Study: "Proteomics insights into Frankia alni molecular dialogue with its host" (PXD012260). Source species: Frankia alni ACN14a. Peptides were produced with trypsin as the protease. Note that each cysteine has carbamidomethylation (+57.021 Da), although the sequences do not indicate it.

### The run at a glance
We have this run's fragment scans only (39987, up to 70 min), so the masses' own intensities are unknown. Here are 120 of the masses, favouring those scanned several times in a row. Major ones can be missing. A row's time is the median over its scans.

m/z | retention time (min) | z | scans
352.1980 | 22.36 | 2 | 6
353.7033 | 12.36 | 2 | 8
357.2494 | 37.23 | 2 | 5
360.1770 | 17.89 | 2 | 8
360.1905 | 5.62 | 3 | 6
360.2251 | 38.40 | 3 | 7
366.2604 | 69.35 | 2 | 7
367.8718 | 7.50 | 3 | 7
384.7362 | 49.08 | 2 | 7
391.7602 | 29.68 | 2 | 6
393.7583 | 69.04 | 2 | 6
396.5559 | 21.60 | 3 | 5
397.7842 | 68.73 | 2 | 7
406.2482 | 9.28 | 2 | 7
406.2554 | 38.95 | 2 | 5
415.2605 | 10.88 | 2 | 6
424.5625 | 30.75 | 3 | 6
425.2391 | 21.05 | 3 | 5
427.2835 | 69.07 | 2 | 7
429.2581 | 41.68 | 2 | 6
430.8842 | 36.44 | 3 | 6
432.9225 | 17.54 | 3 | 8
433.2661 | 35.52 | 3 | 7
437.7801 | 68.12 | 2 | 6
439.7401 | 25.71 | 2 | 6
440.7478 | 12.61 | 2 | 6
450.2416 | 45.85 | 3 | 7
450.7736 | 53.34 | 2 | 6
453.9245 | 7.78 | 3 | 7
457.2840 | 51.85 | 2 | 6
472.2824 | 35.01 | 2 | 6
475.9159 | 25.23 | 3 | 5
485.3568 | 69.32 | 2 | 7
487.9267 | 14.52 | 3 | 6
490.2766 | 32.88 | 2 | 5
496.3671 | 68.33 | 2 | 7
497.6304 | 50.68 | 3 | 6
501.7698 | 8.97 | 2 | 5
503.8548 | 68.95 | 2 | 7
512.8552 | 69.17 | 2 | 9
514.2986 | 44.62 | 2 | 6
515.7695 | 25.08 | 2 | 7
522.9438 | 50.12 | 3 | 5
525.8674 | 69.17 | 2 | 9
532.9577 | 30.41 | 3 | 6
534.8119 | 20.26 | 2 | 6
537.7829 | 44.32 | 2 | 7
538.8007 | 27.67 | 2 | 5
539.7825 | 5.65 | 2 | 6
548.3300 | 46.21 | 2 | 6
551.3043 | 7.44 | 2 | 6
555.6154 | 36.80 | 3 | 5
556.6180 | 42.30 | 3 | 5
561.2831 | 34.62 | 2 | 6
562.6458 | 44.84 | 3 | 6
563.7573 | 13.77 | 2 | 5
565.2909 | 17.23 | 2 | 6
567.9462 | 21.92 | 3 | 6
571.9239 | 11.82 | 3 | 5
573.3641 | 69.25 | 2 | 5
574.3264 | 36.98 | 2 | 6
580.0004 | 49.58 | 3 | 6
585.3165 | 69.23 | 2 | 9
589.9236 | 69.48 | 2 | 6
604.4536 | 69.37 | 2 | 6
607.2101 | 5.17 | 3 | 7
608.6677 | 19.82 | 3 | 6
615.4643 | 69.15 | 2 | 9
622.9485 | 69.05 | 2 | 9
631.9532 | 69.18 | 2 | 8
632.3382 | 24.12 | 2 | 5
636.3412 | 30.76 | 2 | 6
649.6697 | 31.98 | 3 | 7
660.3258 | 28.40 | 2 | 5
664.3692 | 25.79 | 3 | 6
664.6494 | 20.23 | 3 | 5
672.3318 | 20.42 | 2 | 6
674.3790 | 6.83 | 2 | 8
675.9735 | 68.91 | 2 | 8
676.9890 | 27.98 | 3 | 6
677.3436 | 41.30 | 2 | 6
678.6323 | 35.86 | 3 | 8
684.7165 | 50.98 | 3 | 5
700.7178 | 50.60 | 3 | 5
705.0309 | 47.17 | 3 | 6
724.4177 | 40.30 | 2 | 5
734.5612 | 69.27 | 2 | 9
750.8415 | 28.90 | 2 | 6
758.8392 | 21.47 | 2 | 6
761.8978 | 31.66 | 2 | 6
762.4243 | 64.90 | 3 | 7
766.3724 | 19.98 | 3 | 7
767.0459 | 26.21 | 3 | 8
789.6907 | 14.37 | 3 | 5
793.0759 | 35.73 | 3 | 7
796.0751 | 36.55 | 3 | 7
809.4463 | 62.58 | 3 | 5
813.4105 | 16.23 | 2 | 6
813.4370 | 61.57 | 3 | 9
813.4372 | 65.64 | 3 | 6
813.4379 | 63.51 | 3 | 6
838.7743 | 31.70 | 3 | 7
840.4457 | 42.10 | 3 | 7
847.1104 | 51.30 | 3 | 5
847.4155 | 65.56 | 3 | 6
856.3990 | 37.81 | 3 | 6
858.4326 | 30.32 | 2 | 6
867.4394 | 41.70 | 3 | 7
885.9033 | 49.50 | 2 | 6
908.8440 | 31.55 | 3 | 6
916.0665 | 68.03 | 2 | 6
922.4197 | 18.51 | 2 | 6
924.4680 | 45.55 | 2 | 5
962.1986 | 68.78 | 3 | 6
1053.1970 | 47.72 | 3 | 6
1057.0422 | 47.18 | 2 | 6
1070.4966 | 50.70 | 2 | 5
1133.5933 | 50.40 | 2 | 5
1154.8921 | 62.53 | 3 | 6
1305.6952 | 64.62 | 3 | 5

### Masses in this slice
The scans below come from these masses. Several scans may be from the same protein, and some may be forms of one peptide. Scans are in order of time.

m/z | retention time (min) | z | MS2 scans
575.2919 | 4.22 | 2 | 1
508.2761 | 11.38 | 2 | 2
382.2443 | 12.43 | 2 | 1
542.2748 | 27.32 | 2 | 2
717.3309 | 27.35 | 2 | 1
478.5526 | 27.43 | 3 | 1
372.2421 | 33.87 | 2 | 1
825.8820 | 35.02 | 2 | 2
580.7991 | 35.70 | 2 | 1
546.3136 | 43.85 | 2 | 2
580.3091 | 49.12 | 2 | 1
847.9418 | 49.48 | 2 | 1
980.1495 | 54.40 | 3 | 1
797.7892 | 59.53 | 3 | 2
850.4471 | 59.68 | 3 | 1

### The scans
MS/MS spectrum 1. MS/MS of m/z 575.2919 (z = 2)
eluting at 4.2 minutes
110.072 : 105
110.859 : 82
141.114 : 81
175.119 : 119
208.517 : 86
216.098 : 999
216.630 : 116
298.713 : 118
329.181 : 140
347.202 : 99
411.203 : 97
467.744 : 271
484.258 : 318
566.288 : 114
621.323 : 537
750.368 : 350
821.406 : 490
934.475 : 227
Interpretation: TNLAEHHTAR
Match probability: 99%
Marked peaks: b2 216.098 | y5 621.323 | y7 821.406 | y6 750.368 | y4 484.258 | y8(2+) 467.744 | y8 934.475 | b3 329.181 | y1 175.119 | prec-H2O(2+) 566.288 | imm. H 110.072 | y3 347.202 | y7(2+) 411.203

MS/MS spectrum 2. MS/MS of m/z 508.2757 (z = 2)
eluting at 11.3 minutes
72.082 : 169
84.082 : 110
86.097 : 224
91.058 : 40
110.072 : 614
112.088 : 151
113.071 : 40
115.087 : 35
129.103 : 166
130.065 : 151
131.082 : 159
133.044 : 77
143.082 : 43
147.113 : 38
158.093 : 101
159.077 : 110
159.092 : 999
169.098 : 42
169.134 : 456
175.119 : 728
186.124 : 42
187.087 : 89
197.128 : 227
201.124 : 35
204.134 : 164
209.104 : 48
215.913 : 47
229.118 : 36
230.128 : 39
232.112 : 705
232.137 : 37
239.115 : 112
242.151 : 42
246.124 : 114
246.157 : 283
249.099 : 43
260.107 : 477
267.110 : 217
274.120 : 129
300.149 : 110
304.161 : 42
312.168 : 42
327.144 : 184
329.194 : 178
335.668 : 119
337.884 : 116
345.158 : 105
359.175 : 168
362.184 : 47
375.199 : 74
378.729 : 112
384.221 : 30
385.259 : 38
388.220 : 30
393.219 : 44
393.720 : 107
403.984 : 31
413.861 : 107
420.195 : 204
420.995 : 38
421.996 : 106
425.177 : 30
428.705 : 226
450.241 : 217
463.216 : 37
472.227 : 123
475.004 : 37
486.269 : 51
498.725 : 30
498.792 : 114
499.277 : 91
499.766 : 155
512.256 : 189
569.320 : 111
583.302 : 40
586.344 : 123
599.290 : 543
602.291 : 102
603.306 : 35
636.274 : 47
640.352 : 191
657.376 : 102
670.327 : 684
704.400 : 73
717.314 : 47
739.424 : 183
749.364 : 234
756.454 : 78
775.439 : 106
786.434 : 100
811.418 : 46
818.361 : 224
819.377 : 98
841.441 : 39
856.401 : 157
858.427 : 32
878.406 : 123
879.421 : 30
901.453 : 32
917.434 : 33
Interpretation: CVVAGPTRR
Match probability: 95%
Marked peaks: y1 175.119 | a2 232.112 | b2 260.107 | y6-NH3 640.352 | y7-NH3 739.424 | y6(2+) 329.194 | imm. V 72.082 | b3 359.175 | prec-NH3(2+) 499.766 | imm. R-NH3 112.088 | y5 586.344 | y7(2+) 378.729 | y5-NH3 569.320 | y6 657.376 | y1-NH3 158.093 | prec-H2O(2+) 499.277 | y7 756.454 | a1 133.044 | b8 841.441
Likely interfering peptide: ASWASHEAR, 2+, precursor 507.74. Ions: b2 159.077 | y2 246.157 | b3 345.158 | y3 375.199 | y4 512.256 | y5 599.290 | y6 670.327

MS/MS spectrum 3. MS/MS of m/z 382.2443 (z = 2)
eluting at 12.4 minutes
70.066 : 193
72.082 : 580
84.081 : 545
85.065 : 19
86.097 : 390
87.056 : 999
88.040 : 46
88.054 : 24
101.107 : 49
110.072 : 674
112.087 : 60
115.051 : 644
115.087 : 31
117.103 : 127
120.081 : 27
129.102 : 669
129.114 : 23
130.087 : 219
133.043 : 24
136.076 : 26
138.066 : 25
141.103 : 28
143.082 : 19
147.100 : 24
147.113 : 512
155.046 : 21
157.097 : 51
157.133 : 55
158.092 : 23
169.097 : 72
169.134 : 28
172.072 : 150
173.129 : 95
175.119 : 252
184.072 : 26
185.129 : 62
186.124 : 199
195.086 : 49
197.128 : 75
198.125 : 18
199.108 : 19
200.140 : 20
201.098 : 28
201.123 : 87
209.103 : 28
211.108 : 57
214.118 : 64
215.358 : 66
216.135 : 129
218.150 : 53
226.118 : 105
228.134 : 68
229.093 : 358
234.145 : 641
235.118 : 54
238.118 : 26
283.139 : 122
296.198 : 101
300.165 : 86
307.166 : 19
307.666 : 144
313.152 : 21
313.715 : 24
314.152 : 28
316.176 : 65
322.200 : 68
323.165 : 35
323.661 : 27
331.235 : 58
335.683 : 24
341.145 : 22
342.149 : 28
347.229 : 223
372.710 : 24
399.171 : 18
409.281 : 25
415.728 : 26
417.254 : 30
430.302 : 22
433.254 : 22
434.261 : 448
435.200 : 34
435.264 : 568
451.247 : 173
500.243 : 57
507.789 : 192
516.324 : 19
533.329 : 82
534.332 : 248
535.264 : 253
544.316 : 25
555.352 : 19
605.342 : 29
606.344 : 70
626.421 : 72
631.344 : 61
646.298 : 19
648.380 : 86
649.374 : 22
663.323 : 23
Interpretation: HPVVLAK
Match probability: 99%
Marked peaks: imm. H 110.072 | y1-H2O 129.102 | imm. V 72.082 | imm. K-NH3 84.081 | y1 147.113 | imm. L/I 86.097 | y1-NH3 130.087 | imm. P 70.066 | internal PVV 296.198 | y2-NH3 201.123 | y6 626.421 | b3-H2O 316.176 | y3 331.235 | b2 235.118 | y2 218.150 | imm. K 101.107 | internal PVVL 409.281 | y6(2+) 313.715 | b4 433.254 | y4 430.302 | y2-H2O 200.140
Likely interfering peptide: GGNVSLSK, 2+, precursor 381.21. Ions: b2 115.051 | b3 229.093 | y2 234.145 | y3 347.229 | y4 434.261 | y5 533.329

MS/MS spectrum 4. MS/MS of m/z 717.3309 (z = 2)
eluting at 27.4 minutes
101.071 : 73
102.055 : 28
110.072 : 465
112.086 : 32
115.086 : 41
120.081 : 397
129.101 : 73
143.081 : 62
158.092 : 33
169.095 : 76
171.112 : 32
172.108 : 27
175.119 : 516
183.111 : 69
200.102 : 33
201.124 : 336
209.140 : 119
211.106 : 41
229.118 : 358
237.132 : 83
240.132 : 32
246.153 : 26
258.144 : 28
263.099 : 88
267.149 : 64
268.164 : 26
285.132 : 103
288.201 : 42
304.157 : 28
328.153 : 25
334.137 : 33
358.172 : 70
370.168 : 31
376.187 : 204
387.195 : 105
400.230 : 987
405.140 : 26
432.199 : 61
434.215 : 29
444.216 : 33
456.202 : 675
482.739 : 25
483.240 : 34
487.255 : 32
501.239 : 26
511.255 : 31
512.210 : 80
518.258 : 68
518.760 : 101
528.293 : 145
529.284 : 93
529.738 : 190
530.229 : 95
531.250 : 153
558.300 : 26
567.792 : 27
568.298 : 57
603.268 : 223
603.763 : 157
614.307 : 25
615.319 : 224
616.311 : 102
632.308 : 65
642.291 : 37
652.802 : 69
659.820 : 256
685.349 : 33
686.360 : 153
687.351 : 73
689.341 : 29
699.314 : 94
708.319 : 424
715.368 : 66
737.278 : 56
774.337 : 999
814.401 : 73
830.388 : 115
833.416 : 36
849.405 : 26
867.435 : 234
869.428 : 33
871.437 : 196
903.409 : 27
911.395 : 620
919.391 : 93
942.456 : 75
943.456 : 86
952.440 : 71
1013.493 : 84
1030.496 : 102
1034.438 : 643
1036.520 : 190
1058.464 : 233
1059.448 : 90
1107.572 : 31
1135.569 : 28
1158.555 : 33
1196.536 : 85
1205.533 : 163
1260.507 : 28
Interpretation: EVFFHGGESGPDR
Match probability: 90%
Marked peaks: y8 774.337 | y9(2+) 456.202 | y9 911.395 | y1 175.119 | imm. H 110.072 | prec-H2O(2+) 708.319 | imm. F 120.081 | b2 229.118 | a2 201.124 | y10 1058.464 | y11(2+) 603.268 | b3 376.187 | y10(2+) 529.738 | y11 1205.533 | y5 531.250 | y3 387.195 | b3-H2O 358.172 | y12(2+) 652.802 | b2-H2O 211.106 | y4 444.216 | y1-NH3 158.092 | imm. R-NH3 112.086 | y3-NH3 370.168 | a1 102.055 | b8 903.409
Likely interfering peptide: RQPALEGDPAVAAGQASPGAQR, 3+, precursor 716.37. Ions: y6 615.319 | y7 686.360 | b8 867.435 | y9 871.437

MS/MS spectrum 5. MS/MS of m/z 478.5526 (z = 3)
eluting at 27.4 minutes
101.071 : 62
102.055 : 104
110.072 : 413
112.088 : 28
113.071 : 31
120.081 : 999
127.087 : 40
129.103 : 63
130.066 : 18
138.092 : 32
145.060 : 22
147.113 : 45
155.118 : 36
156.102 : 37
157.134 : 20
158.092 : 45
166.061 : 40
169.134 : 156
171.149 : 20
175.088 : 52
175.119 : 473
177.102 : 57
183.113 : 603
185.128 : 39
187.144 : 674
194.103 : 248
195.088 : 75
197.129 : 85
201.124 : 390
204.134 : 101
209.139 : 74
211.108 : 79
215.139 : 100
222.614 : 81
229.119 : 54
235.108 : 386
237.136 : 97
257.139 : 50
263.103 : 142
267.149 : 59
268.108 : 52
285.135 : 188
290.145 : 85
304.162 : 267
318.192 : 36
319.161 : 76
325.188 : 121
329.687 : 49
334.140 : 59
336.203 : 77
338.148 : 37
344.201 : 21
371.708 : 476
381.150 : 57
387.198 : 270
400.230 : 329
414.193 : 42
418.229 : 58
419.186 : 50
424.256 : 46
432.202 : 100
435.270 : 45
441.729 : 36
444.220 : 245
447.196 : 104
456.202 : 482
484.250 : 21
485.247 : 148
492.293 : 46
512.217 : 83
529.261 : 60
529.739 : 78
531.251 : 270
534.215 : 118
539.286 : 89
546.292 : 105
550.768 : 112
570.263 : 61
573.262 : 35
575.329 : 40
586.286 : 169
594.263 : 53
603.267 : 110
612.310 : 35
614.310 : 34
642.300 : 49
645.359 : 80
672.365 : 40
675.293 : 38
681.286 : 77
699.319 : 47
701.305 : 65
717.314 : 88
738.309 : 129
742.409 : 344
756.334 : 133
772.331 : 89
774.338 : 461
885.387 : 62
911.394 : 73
Same neutral mass as scan 4, at another charge and at about the same time. Recurring here: that scan's y3, y4, y5, y8, y9, y9(2+), y10(2+) and y11(2+).
Interpretation: EVFFHGGESGPDR
Match probability: 99%
Marked peaks: imm. F 120.081 | y9(2+) 456.202 | y1 175.119 | y8 774.338 | imm. H 110.072 | a2 201.124 | y3 387.198 | y5 531.251 | y3(2+) 194.103 | y4 444.220 | internal FH 285.135 | y11(2+) 603.267 | a1 102.055 | y9-H2O(2+) 447.196 | internal FFH 432.202 | y7 717.314 | y2 290.145 | y4(2+) 222.614 | b2-H2O 211.108 | y10(2+) 529.739 | internal HG 195.088 | y9 911.394 | b8-H2O 885.387 | internal HGGE 381.150 | b2 229.119 | y11-H2O(2+) 594.263 | internal FH-CO 257.139 | b5-H2O 642.300 | b6-H2O 699.319 | y1-NH3 158.092 | imm. R-NH3 112.088 | internal SG 145.060
Likely interfering peptide: HVVVGTTGFDDER, 3+, precursor 477.90. Ions: b2 237.136 | y2 304.162 | b3 336.203 | y3 419.186 | b4 435.270 | b5 492.293 | y4 534.215 | y5 681.286 | y6 738.309

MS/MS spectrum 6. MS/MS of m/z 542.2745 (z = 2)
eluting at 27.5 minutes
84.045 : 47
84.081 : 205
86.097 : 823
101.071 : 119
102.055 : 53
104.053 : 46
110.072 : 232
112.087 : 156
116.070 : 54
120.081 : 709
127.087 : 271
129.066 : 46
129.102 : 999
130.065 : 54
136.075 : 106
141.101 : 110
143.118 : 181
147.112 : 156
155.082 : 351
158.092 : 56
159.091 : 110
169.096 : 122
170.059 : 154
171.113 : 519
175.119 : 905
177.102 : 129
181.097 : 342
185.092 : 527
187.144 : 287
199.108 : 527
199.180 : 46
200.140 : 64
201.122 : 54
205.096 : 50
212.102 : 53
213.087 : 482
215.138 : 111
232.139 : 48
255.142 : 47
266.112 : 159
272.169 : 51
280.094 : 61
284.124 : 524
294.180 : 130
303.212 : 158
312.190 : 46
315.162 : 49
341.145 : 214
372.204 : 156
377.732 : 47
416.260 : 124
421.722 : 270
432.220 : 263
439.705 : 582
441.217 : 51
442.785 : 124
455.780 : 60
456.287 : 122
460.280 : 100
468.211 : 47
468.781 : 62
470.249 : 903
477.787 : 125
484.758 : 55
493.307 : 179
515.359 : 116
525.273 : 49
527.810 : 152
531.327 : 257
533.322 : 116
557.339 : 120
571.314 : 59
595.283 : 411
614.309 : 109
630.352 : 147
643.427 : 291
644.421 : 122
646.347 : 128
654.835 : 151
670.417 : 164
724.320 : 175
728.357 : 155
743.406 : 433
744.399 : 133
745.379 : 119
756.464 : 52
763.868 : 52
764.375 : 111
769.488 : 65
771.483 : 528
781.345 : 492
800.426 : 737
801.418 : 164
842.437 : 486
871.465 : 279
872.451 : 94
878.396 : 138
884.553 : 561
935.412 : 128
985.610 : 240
Interpretation: DPAGPDAALTR
Match probability: 99%
Marked peaks: y1 175.119 | imm. L/I 86.097 | y8 800.426 | a2 185.092 | b3 284.124 | b2 213.087 | y7 743.406 | y9 871.465 | y5 531.327 | b4 341.145 | b3-H2O 266.112 | y7(2+) 372.204 | imm. R-NH3 112.087 | y6 646.347 | y4 460.280 | y1-NH3 158.092 | y10(2+) 484.758 | y6-NH3(2+) 315.162
Likely interfering peptide: PTIQQLVRK, 2+, precursor 541.84. Ions: y1 147.112 | b2 199.108 | y2 303.212 | b3 312.190 | y5 643.427 | y6 771.483 | y8 985.610

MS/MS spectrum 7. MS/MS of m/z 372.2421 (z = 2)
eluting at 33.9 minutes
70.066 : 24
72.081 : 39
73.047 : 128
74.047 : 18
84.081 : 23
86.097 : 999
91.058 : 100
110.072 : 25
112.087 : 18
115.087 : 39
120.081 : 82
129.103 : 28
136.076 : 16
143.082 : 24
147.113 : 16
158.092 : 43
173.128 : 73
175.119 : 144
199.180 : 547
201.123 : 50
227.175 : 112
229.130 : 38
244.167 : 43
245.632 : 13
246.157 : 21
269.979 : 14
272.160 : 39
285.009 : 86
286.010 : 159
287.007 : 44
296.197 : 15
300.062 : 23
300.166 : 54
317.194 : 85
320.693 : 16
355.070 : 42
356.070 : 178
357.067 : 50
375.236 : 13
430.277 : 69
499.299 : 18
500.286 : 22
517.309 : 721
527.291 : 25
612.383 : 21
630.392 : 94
Interpretation: LLSLAAR
Match probability: 99%
Marked peaks: imm. L/I 86.097 | y5 517.309 | a2 199.180 | y1 175.119 | b2 227.175 | y6 630.392 | y3 317.194 | internal LS-CO 173.128 | y4 430.277 | y3-NH3 300.166 | internal LS 201.123 | y1-NH3 158.092 | internal SLA 272.160 | internal AA-CO 115.087 | y2-NH3 229.130 | internal AA 143.082 | y5-NH3 500.286 | y2 246.157 | y6-H2O 612.383 | imm. R-NH3 112.087 | y5-H2O 499.299 | b3-H2O 296.197

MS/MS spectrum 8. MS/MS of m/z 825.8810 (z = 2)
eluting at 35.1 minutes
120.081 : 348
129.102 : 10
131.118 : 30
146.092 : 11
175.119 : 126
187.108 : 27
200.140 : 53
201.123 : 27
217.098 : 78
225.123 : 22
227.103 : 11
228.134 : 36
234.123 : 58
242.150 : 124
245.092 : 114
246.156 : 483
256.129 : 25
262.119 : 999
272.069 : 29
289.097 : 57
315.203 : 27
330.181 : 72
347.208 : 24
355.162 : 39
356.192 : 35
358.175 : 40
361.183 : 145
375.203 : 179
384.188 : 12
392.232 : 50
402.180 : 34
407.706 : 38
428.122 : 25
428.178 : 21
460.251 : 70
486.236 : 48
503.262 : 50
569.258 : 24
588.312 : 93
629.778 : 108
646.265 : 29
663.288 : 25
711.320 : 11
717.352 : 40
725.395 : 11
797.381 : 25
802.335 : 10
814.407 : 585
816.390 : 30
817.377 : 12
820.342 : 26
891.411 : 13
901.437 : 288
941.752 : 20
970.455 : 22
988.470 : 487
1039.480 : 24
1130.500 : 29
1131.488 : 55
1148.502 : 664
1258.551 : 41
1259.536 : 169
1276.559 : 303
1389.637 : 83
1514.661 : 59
Interpretation: FNIQCSSPEQVDAR
Match probability: 99%
Marked peaks: b2 262.119 | y10 1148.502 | y7 814.407 | y9 988.470 | y2 246.156 | imm. F 120.081 | y11 1276.559 | y8 901.437 | b3 375.203 | y11-NH3 1259.536 | y3 361.183 | y1 175.119 | internal IQ 242.150 | b2-NH3 245.092 | y11-H2O(2+) 629.778 | y5 588.312 | y12 1389.637 | y4 460.251 | a2 234.123 | internal QC 289.097 | internal NI-CO 200.140 | b4 503.262 | b4-NH3 486.236 | y11-H2O 1258.551 | y6 717.352 | b3-NH3 358.175 | internal PEQ 355.162 | y7(2+) 407.706 | internal NI 228.134 | internal NIQ 356.192 | internal IQC 402.180 | y10-H2O 1130.500 | b5-NH3 646.265 | y7-NH3 797.381 | b5 663.288 | a3 347.208 | internal PEQVD 569.258 | y9-H2O 970.455 | internal PE 227.103

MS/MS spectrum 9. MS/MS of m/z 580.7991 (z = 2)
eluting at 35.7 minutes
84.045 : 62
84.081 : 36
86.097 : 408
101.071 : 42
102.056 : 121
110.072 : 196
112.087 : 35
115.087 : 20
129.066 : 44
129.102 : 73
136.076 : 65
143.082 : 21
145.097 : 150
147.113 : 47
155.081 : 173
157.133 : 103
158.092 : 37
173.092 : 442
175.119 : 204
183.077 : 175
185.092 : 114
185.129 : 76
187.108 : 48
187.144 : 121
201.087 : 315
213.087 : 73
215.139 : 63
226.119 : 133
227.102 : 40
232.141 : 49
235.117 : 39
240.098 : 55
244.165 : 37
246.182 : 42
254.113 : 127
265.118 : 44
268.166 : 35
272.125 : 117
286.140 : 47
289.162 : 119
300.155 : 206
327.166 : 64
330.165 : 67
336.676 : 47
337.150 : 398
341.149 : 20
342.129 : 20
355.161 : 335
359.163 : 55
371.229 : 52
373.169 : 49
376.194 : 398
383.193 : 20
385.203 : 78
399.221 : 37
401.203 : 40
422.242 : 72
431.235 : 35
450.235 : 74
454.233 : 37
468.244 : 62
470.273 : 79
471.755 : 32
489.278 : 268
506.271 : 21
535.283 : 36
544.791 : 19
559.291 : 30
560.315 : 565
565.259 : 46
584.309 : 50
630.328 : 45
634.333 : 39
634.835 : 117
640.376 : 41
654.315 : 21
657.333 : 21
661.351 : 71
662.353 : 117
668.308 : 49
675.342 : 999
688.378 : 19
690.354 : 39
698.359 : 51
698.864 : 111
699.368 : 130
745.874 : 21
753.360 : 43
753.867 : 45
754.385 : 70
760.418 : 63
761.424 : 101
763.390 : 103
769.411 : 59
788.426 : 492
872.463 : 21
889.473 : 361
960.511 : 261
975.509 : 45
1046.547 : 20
Interpretation: EAATLDALSGGR
Match probability: 99%
Marked peaks: y7 675.342 | y6 560.315 | y8 788.426 | a2 173.092 | imm. L/I 86.097 | y4 376.194 | y9 889.473 | b4-H2O 355.161 | b2 201.087 | y5 489.278 | y10 960.511 | internal LDA 300.155 | y1 175.119 | b2-H2O 183.077 | b3-H2O 254.113 | internal TL-CO 187.144 | a1 102.056 | y3 289.162 | b3 272.125 | internal AL-CO 157.133 | internal AL 185.129 | internal TLD 330.165 | internal TL 215.139 | b5-H2O 468.244 | imm. E-H2O 84.045 | b4 373.169 | y2 232.141 | internal ATLD 401.203 | y1-NH3 158.092 | imm. R-NH3 112.087 | y10-H2O(2+) 471.755 | b7-H2O 654.315 | internal AA 143.082 | y7-H2O 657.333 | internal AA-CO 115.087

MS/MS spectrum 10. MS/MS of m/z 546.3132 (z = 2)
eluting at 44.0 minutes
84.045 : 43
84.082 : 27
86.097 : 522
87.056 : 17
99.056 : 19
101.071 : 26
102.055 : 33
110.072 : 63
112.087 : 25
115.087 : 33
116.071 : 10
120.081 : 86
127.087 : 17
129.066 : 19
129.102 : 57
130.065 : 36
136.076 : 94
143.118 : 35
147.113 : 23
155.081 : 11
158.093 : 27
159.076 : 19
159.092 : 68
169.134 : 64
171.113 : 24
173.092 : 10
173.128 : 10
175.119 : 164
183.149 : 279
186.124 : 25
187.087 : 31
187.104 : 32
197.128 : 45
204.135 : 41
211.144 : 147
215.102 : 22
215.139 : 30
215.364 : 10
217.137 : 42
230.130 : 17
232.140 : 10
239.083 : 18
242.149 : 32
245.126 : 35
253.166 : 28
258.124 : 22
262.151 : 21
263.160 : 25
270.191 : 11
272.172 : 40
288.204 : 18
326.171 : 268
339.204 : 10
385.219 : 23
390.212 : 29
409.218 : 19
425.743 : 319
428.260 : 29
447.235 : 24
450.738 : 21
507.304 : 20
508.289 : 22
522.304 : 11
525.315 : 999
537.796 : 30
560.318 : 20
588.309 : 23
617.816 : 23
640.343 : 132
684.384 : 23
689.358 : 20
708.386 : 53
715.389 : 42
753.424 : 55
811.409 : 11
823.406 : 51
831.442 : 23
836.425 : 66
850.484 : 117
Interpretation: AGLPLDPPGVR
Match probability: 99%
Marked peaks: y5 525.315 | imm. L/I 86.097 | y8(2+) 425.743 | internal LP-CO 183.149 | internal PLD 326.171 | y1 175.119 | internal LP 211.144 | y6 640.343 | y8 850.484 | y7 753.424 | internal GL-CO 143.118 | b3 242.149 | prec-NH3(2+) 537.796 | y4 428.260 | y1-NH3 158.093 | a2 101.071 | y5(2+) 263.160 | imm. R-NH3 112.087 | internal GL 171.113 | y5-NH3 508.289 | b2 129.066 | internal PG-CO 127.087 | internal PG 155.081 | b4 339.204

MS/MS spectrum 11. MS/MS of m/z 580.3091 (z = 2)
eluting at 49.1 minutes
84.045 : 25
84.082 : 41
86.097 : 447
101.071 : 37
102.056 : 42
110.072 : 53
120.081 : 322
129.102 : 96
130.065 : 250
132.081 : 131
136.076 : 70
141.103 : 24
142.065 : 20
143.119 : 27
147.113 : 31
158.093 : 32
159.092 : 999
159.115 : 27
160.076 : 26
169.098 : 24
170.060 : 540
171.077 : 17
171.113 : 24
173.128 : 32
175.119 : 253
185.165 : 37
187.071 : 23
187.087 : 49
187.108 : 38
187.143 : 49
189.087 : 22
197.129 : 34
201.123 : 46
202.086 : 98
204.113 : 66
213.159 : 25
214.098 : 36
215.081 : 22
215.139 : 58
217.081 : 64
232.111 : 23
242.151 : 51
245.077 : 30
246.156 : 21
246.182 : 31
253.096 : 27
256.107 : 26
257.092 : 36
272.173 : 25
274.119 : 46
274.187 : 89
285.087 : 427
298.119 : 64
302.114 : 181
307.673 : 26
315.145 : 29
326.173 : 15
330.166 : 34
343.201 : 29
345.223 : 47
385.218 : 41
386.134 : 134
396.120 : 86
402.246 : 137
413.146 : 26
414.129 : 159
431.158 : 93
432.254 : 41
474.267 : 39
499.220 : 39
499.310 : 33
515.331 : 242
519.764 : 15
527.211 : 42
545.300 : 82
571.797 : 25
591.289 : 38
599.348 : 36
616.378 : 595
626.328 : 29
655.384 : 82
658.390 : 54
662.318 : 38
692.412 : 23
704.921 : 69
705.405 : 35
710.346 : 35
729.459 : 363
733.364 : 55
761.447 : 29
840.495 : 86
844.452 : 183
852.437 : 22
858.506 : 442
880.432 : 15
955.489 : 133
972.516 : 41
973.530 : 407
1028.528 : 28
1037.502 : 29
Interpretation: WDELTLQVR
Match probability: 99%
Marked peaks: imm. W 159.092 | y5 616.378 | imm. L/I 86.097 | y7 858.506 | y8 973.530 | y6 729.459 | y1 175.119 | y4 515.331 | b2 302.114 | y3 402.246 | b3 431.158 | y2 274.187 | y7-H2O 840.495 | internal DE-CO 217.081 | internal LT 215.139 | internal LQ 242.151 | internal LT-CO 187.143 | a2 274.119 | imm. E 102.056 | y3-NH3 385.218 | imm. Q 101.071 | y5-NH3 599.348 | internal LT-H2O 197.129 | y1-NH3 158.093 | internal DE 245.077 | b3-H2O 413.146 | prec-NH3(2+) 571.797 | imm. E-H2O 84.045

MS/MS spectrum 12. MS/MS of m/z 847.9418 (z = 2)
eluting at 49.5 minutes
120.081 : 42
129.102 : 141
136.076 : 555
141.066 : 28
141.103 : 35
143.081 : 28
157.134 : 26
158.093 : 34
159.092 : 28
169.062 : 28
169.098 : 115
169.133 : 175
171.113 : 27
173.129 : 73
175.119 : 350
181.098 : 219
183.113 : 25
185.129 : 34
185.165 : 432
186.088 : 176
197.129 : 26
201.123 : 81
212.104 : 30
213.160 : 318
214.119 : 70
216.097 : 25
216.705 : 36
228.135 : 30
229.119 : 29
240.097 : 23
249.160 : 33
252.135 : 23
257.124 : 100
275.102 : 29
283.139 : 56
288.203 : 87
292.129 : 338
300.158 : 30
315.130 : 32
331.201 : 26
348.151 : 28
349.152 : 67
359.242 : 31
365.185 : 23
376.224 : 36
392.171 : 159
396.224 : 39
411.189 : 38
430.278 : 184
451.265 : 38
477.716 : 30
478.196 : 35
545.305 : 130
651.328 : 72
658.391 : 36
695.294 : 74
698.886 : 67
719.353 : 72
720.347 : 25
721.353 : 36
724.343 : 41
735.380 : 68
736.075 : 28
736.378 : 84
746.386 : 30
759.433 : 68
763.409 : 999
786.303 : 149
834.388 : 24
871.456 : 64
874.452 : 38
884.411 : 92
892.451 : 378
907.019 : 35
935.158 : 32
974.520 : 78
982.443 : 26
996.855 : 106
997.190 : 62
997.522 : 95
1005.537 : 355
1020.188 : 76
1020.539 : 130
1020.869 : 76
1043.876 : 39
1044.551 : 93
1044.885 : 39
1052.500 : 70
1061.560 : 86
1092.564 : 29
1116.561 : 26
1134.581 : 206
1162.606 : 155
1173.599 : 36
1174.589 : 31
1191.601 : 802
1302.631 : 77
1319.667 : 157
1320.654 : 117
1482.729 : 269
Interpretation: VIYQGELEPSQYLR
Match probability: 99%
Marked peaks: y6 763.409 | y10 1191.601 | imm. Y 136.076 | a2 185.165 | y7 892.451 | y8 1005.537 | y1 175.119 | internal YQ 292.129 | b2 213.160 | y12 1482.729 | y9 1134.581 | internal QG 186.088 | y11 1319.667 | y2 288.203 | y11-NH3 1302.631 | y11-H2O(2+) 651.328 | internal YQG 349.152 | y3 451.265 | b3 376.224 | y10-H2O 1173.599 | internal YQGE 478.196 | y1-NH3 158.093 | internal QGE 315.130 | y6-NH3 746.386 | internal GEL 300.158 | b10 1116.561 | internal SQ 216.097

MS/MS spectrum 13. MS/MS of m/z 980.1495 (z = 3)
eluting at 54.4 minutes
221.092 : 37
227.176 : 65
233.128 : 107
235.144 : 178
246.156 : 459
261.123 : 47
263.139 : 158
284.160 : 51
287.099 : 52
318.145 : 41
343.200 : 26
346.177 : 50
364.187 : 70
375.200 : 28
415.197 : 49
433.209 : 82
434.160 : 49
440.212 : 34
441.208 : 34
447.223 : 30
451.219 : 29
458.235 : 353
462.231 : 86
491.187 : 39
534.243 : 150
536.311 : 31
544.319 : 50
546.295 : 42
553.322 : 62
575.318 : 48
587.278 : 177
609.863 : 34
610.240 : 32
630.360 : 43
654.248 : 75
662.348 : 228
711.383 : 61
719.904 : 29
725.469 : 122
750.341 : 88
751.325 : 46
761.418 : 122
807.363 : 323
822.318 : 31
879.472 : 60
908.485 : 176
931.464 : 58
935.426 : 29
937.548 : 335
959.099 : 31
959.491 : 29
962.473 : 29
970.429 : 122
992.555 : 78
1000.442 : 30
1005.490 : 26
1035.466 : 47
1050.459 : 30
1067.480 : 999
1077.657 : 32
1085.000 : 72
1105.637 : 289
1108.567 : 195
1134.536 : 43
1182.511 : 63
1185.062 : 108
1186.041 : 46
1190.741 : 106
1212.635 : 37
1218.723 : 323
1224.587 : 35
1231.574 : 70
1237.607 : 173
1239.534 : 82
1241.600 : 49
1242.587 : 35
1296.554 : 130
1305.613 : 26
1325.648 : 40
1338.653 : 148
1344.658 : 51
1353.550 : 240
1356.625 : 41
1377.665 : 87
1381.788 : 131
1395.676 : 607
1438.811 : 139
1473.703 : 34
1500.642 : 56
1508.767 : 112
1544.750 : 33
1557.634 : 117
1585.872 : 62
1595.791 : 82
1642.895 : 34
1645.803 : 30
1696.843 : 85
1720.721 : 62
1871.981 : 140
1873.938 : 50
Interpretation: LLTGALRPDPAIYGFGGGDPYGYEPDAR
Match probability: 99%
Marked peaks: y9 1067.480 | y2 246.156 | y4 458.235 | b9 937.548 | y7 807.363 | b12 1218.723 | b11 1105.637 | y5 587.278 | y9(2+) 534.243 | b19 1871.981 | b14 1438.811 | b13 1381.788 | y12 1296.554 | b7 725.469 | y8 970.429 | internal PY-CO 233.128 | y6 750.341 | y11 1239.534 | b2 227.176 | y10 1182.511 | y16 1720.721 | b15 1585.872 | b11(2+) 553.322 | y14 1500.642 | internal GGGD 287.099 | b11-H2O(2+) 544.319 | internal PY 261.123 | internal PYG 318.145 | y26(2+) 1356.625 | internal YG 221.092 | b16 1642.895 | b12(2+) 609.863 | y4-NH3 441.208 | y9-NH3 1050.459 | b14(2+) 719.904 | internal LTGA 343.200
Likely interfering peptide: LSEGAITVVATDGDHELGGADWDNELVR, 3+, precursor 980.47. Ions: y5 630.360 | y7 931.464 | y11 1231.574 | y12 1344.658 | y13 1473.703

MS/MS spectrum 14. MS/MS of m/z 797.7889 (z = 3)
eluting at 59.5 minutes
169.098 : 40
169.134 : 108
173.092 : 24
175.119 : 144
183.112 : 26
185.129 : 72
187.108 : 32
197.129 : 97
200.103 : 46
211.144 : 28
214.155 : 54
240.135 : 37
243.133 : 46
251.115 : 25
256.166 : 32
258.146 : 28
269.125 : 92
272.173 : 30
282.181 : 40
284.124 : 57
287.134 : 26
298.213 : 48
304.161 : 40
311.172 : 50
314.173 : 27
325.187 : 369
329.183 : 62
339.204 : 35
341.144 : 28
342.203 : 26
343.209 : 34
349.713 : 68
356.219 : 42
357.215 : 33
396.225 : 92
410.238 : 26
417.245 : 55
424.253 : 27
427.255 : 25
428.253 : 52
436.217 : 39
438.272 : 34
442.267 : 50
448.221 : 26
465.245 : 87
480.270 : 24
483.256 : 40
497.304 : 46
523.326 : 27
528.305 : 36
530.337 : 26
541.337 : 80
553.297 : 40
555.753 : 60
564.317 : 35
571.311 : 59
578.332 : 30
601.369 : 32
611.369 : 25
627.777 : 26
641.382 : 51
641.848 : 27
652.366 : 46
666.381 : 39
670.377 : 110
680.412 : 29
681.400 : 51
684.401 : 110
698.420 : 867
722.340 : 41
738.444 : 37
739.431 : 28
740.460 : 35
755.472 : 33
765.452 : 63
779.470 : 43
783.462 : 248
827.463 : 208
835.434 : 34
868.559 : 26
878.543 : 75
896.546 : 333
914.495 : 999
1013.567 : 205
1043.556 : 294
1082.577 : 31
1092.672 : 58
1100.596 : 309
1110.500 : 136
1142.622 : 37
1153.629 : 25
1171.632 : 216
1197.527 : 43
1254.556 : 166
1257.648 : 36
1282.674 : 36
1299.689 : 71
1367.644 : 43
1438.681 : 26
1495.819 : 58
Interpretation: VGVTALELLPVQASVSEPALLER
Match probability: 99%
Marked peaks: y8 914.495 | y6 698.420 | internal PVQ 325.187 | b9 896.546 | y10 1100.596 | b8 783.462 | y11 1171.632 | y7 827.463 | y9 1013.567 | y1 175.119 | b7 670.377 | internal PV-CO 169.134 | internal PV 197.129 | internal PVQA 396.225 | b6 541.337 | b9-H2O 878.543 | y12 1299.689 | y6(2+) 349.713 | b8-H2O 765.452 | internal GVTA 329.183 | b11 1092.672 | y14 1495.819 | y3 417.245 | b5 428.253 | y6-NH3 681.400 | b7-H2O 652.366 | internal LE 243.133 | internal QA 200.103 | internal LEL 356.219 | internal PAL 282.181 | internal PVQAS 483.256 | internal PA 169.098 | y2 304.161 | internal GVT-H2O 240.135 | y12-NH3 1282.674 | b4-H2O 339.204 | internal LPVQ 438.272 | a8 755.472 | b4 357.215 | internal SV 187.108 | b3 256.166 | y5 601.369 | y10-H2O 1082.577 | y6-H2O 680.412 | internal GVT 258.146 | internal LP 211.144 | b6-H2O 523.326 | internal ALE 314.173 | y4 530.337 | b5-H2O 410.238 | y2-NH3 287.134 | y11-H2O 1153.629 | internal ALEL 427.255 | internal TA 173.092
Likely interfering peptide: LAILDVMAEAIGSPDEMSAHAPR, 3+, precursor 798.73. Ions: b2 185.129 | y2 272.173 | b3 298.213 | y3 343.209 | y4 480.270 | y10 1110.500 | y11 1197.527 | y12 1254.556 | y13 1367.644 | y14 1438.681

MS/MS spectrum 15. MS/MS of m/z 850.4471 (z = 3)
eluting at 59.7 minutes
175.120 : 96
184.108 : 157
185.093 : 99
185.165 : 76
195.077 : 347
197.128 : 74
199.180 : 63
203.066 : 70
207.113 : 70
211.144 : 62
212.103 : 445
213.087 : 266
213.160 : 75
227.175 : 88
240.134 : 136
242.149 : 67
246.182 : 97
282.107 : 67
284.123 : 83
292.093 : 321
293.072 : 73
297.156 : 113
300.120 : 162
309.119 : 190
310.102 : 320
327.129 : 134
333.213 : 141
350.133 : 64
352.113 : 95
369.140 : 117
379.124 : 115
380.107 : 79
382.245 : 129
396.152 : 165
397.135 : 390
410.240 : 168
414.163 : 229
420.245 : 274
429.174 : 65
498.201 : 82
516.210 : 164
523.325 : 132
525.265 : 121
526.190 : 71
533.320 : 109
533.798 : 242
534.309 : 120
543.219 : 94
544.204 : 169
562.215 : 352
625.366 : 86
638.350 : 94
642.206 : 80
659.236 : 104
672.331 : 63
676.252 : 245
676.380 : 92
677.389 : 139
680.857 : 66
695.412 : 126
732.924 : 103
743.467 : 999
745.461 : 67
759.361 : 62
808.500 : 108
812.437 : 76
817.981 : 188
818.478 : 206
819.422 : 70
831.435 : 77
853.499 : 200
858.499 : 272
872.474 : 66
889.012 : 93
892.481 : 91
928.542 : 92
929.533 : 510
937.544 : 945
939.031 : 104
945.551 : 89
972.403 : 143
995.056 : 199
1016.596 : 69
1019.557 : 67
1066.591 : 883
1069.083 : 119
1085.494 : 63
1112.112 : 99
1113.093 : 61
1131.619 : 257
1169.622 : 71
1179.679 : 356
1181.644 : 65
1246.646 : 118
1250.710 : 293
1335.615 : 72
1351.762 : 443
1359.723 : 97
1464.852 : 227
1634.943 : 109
Interpretation: NPDSFDPAAGLLTAIHADPLLSSVK
Match probability: 99%
Marked peaks: y7 743.467 | y19(2+) 937.544 | y10 1066.591 | y9 929.533 | b2 212.103 | y13 1351.762 | b4-NH3 397.135 | y11 1179.679 | internal PDSFD 562.215 | b2-NH3 195.077 | b3-NH3 310.102 | y12 1250.710 | y4 420.245 | y8 858.499 | internal PD 213.087 | b6 676.252 | y10(2+) 533.798 | b4 414.163 | y14 1464.852 | y16(2+) 13C 818.478 | y17(2+) 853.499 | y20(2+) 995.056 | b3-H2O 309.119 | y16(2+) 817.981 | b5-NH3 544.204 | internal PAAGL 410.240 | b4-H2O 396.152 | internal PDS 300.120 | a2 184.108 | b10 972.403 | y3 333.213 | internal PAA 240.134 | b3 327.129 | internal PAAGLL 523.325 | internal PAAG 297.156 | y16 1634.943 | b6-NH3 659.236 | y14(2+) 732.924 | internal PD-CO 185.093 | y22(2+) 1112.112 | y2 246.182 | b5-H2O 543.219 | y18(2+) 889.012 | y13(2+) 676.380 | y19-H2O(2+) 928.542 | internal LL 227.175 | internal DPA 284.123 | y24(3+) 812.437 | y23(2+) 1169.622 | internal DS 203.066 | internal AGL 242.149 | internal PDS-H2O 282.107 | internal DSF 350.133 | b11 1085.494 | internal LL-CO 199.180 | internal PL 211.144

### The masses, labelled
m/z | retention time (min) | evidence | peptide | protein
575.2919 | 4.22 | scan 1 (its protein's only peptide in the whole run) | TNLAEHHTAR | Methyltransferase (Q0RJN4) (rests on one peptide)
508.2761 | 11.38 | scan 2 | CVVAGPTRR | glgX
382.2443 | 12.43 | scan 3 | HPVVLAK | Luciferase-like domain-containing protein (Q0RM08)
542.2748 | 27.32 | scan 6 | DPAGPDAALTR | glgX
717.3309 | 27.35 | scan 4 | EVFFHGGESGPDR | glgX
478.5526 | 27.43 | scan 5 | EVFFHGGESGPDR | glgX
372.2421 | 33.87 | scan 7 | LLSLAAR | Luciferase-like domain-containing protein (Q0RM08)
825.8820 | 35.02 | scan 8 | FNIQCSSPEQVDAR | Luciferase-like domain-containing protein (Q0RM08)
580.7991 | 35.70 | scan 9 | EAATLDALSGGR | Luciferase-like domain-containing protein (Q0RM08)
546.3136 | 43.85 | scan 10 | AGLPLDPPGVR | Luciferase-like domain-containing protein (Q0RM08)
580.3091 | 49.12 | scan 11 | WDELTLQVR | Luciferase-like domain-containing protein (Q0RM08)
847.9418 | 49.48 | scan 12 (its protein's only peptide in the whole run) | VIYQGELEPSQYLR | Peptidase S8/S53 domain-containing protein (Q0RSI1) (rests on one peptide)
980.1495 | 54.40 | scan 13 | LLTGALRPDPAIYGFGGGDPYGYEPDAR | glgX
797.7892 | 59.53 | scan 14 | VGVTALELLPVQASVSEPALLER | glgX
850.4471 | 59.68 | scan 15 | NPDSFDPAAGLLTAIHADPLLSSVK | glgX

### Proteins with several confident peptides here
- Scans 2, 4, 5, 6, 13, 14 and 15: 6 peptides of Glycosyl hydrolase (glgX, Q0RDG1). These scans cover residues 104-131, 140-148, 212-234, 366-390, 589-599 and 617-629 of its 765 residues.
- Scans 3, 7, 8, 9, 10 and 11: 6 peptides of Luciferase-like domain-containing protein (FRAAL2800, Q0RM08). These scans cover residues 18-31, 87-105, 122-132, 187-193 and 237-245 of its 323 residues.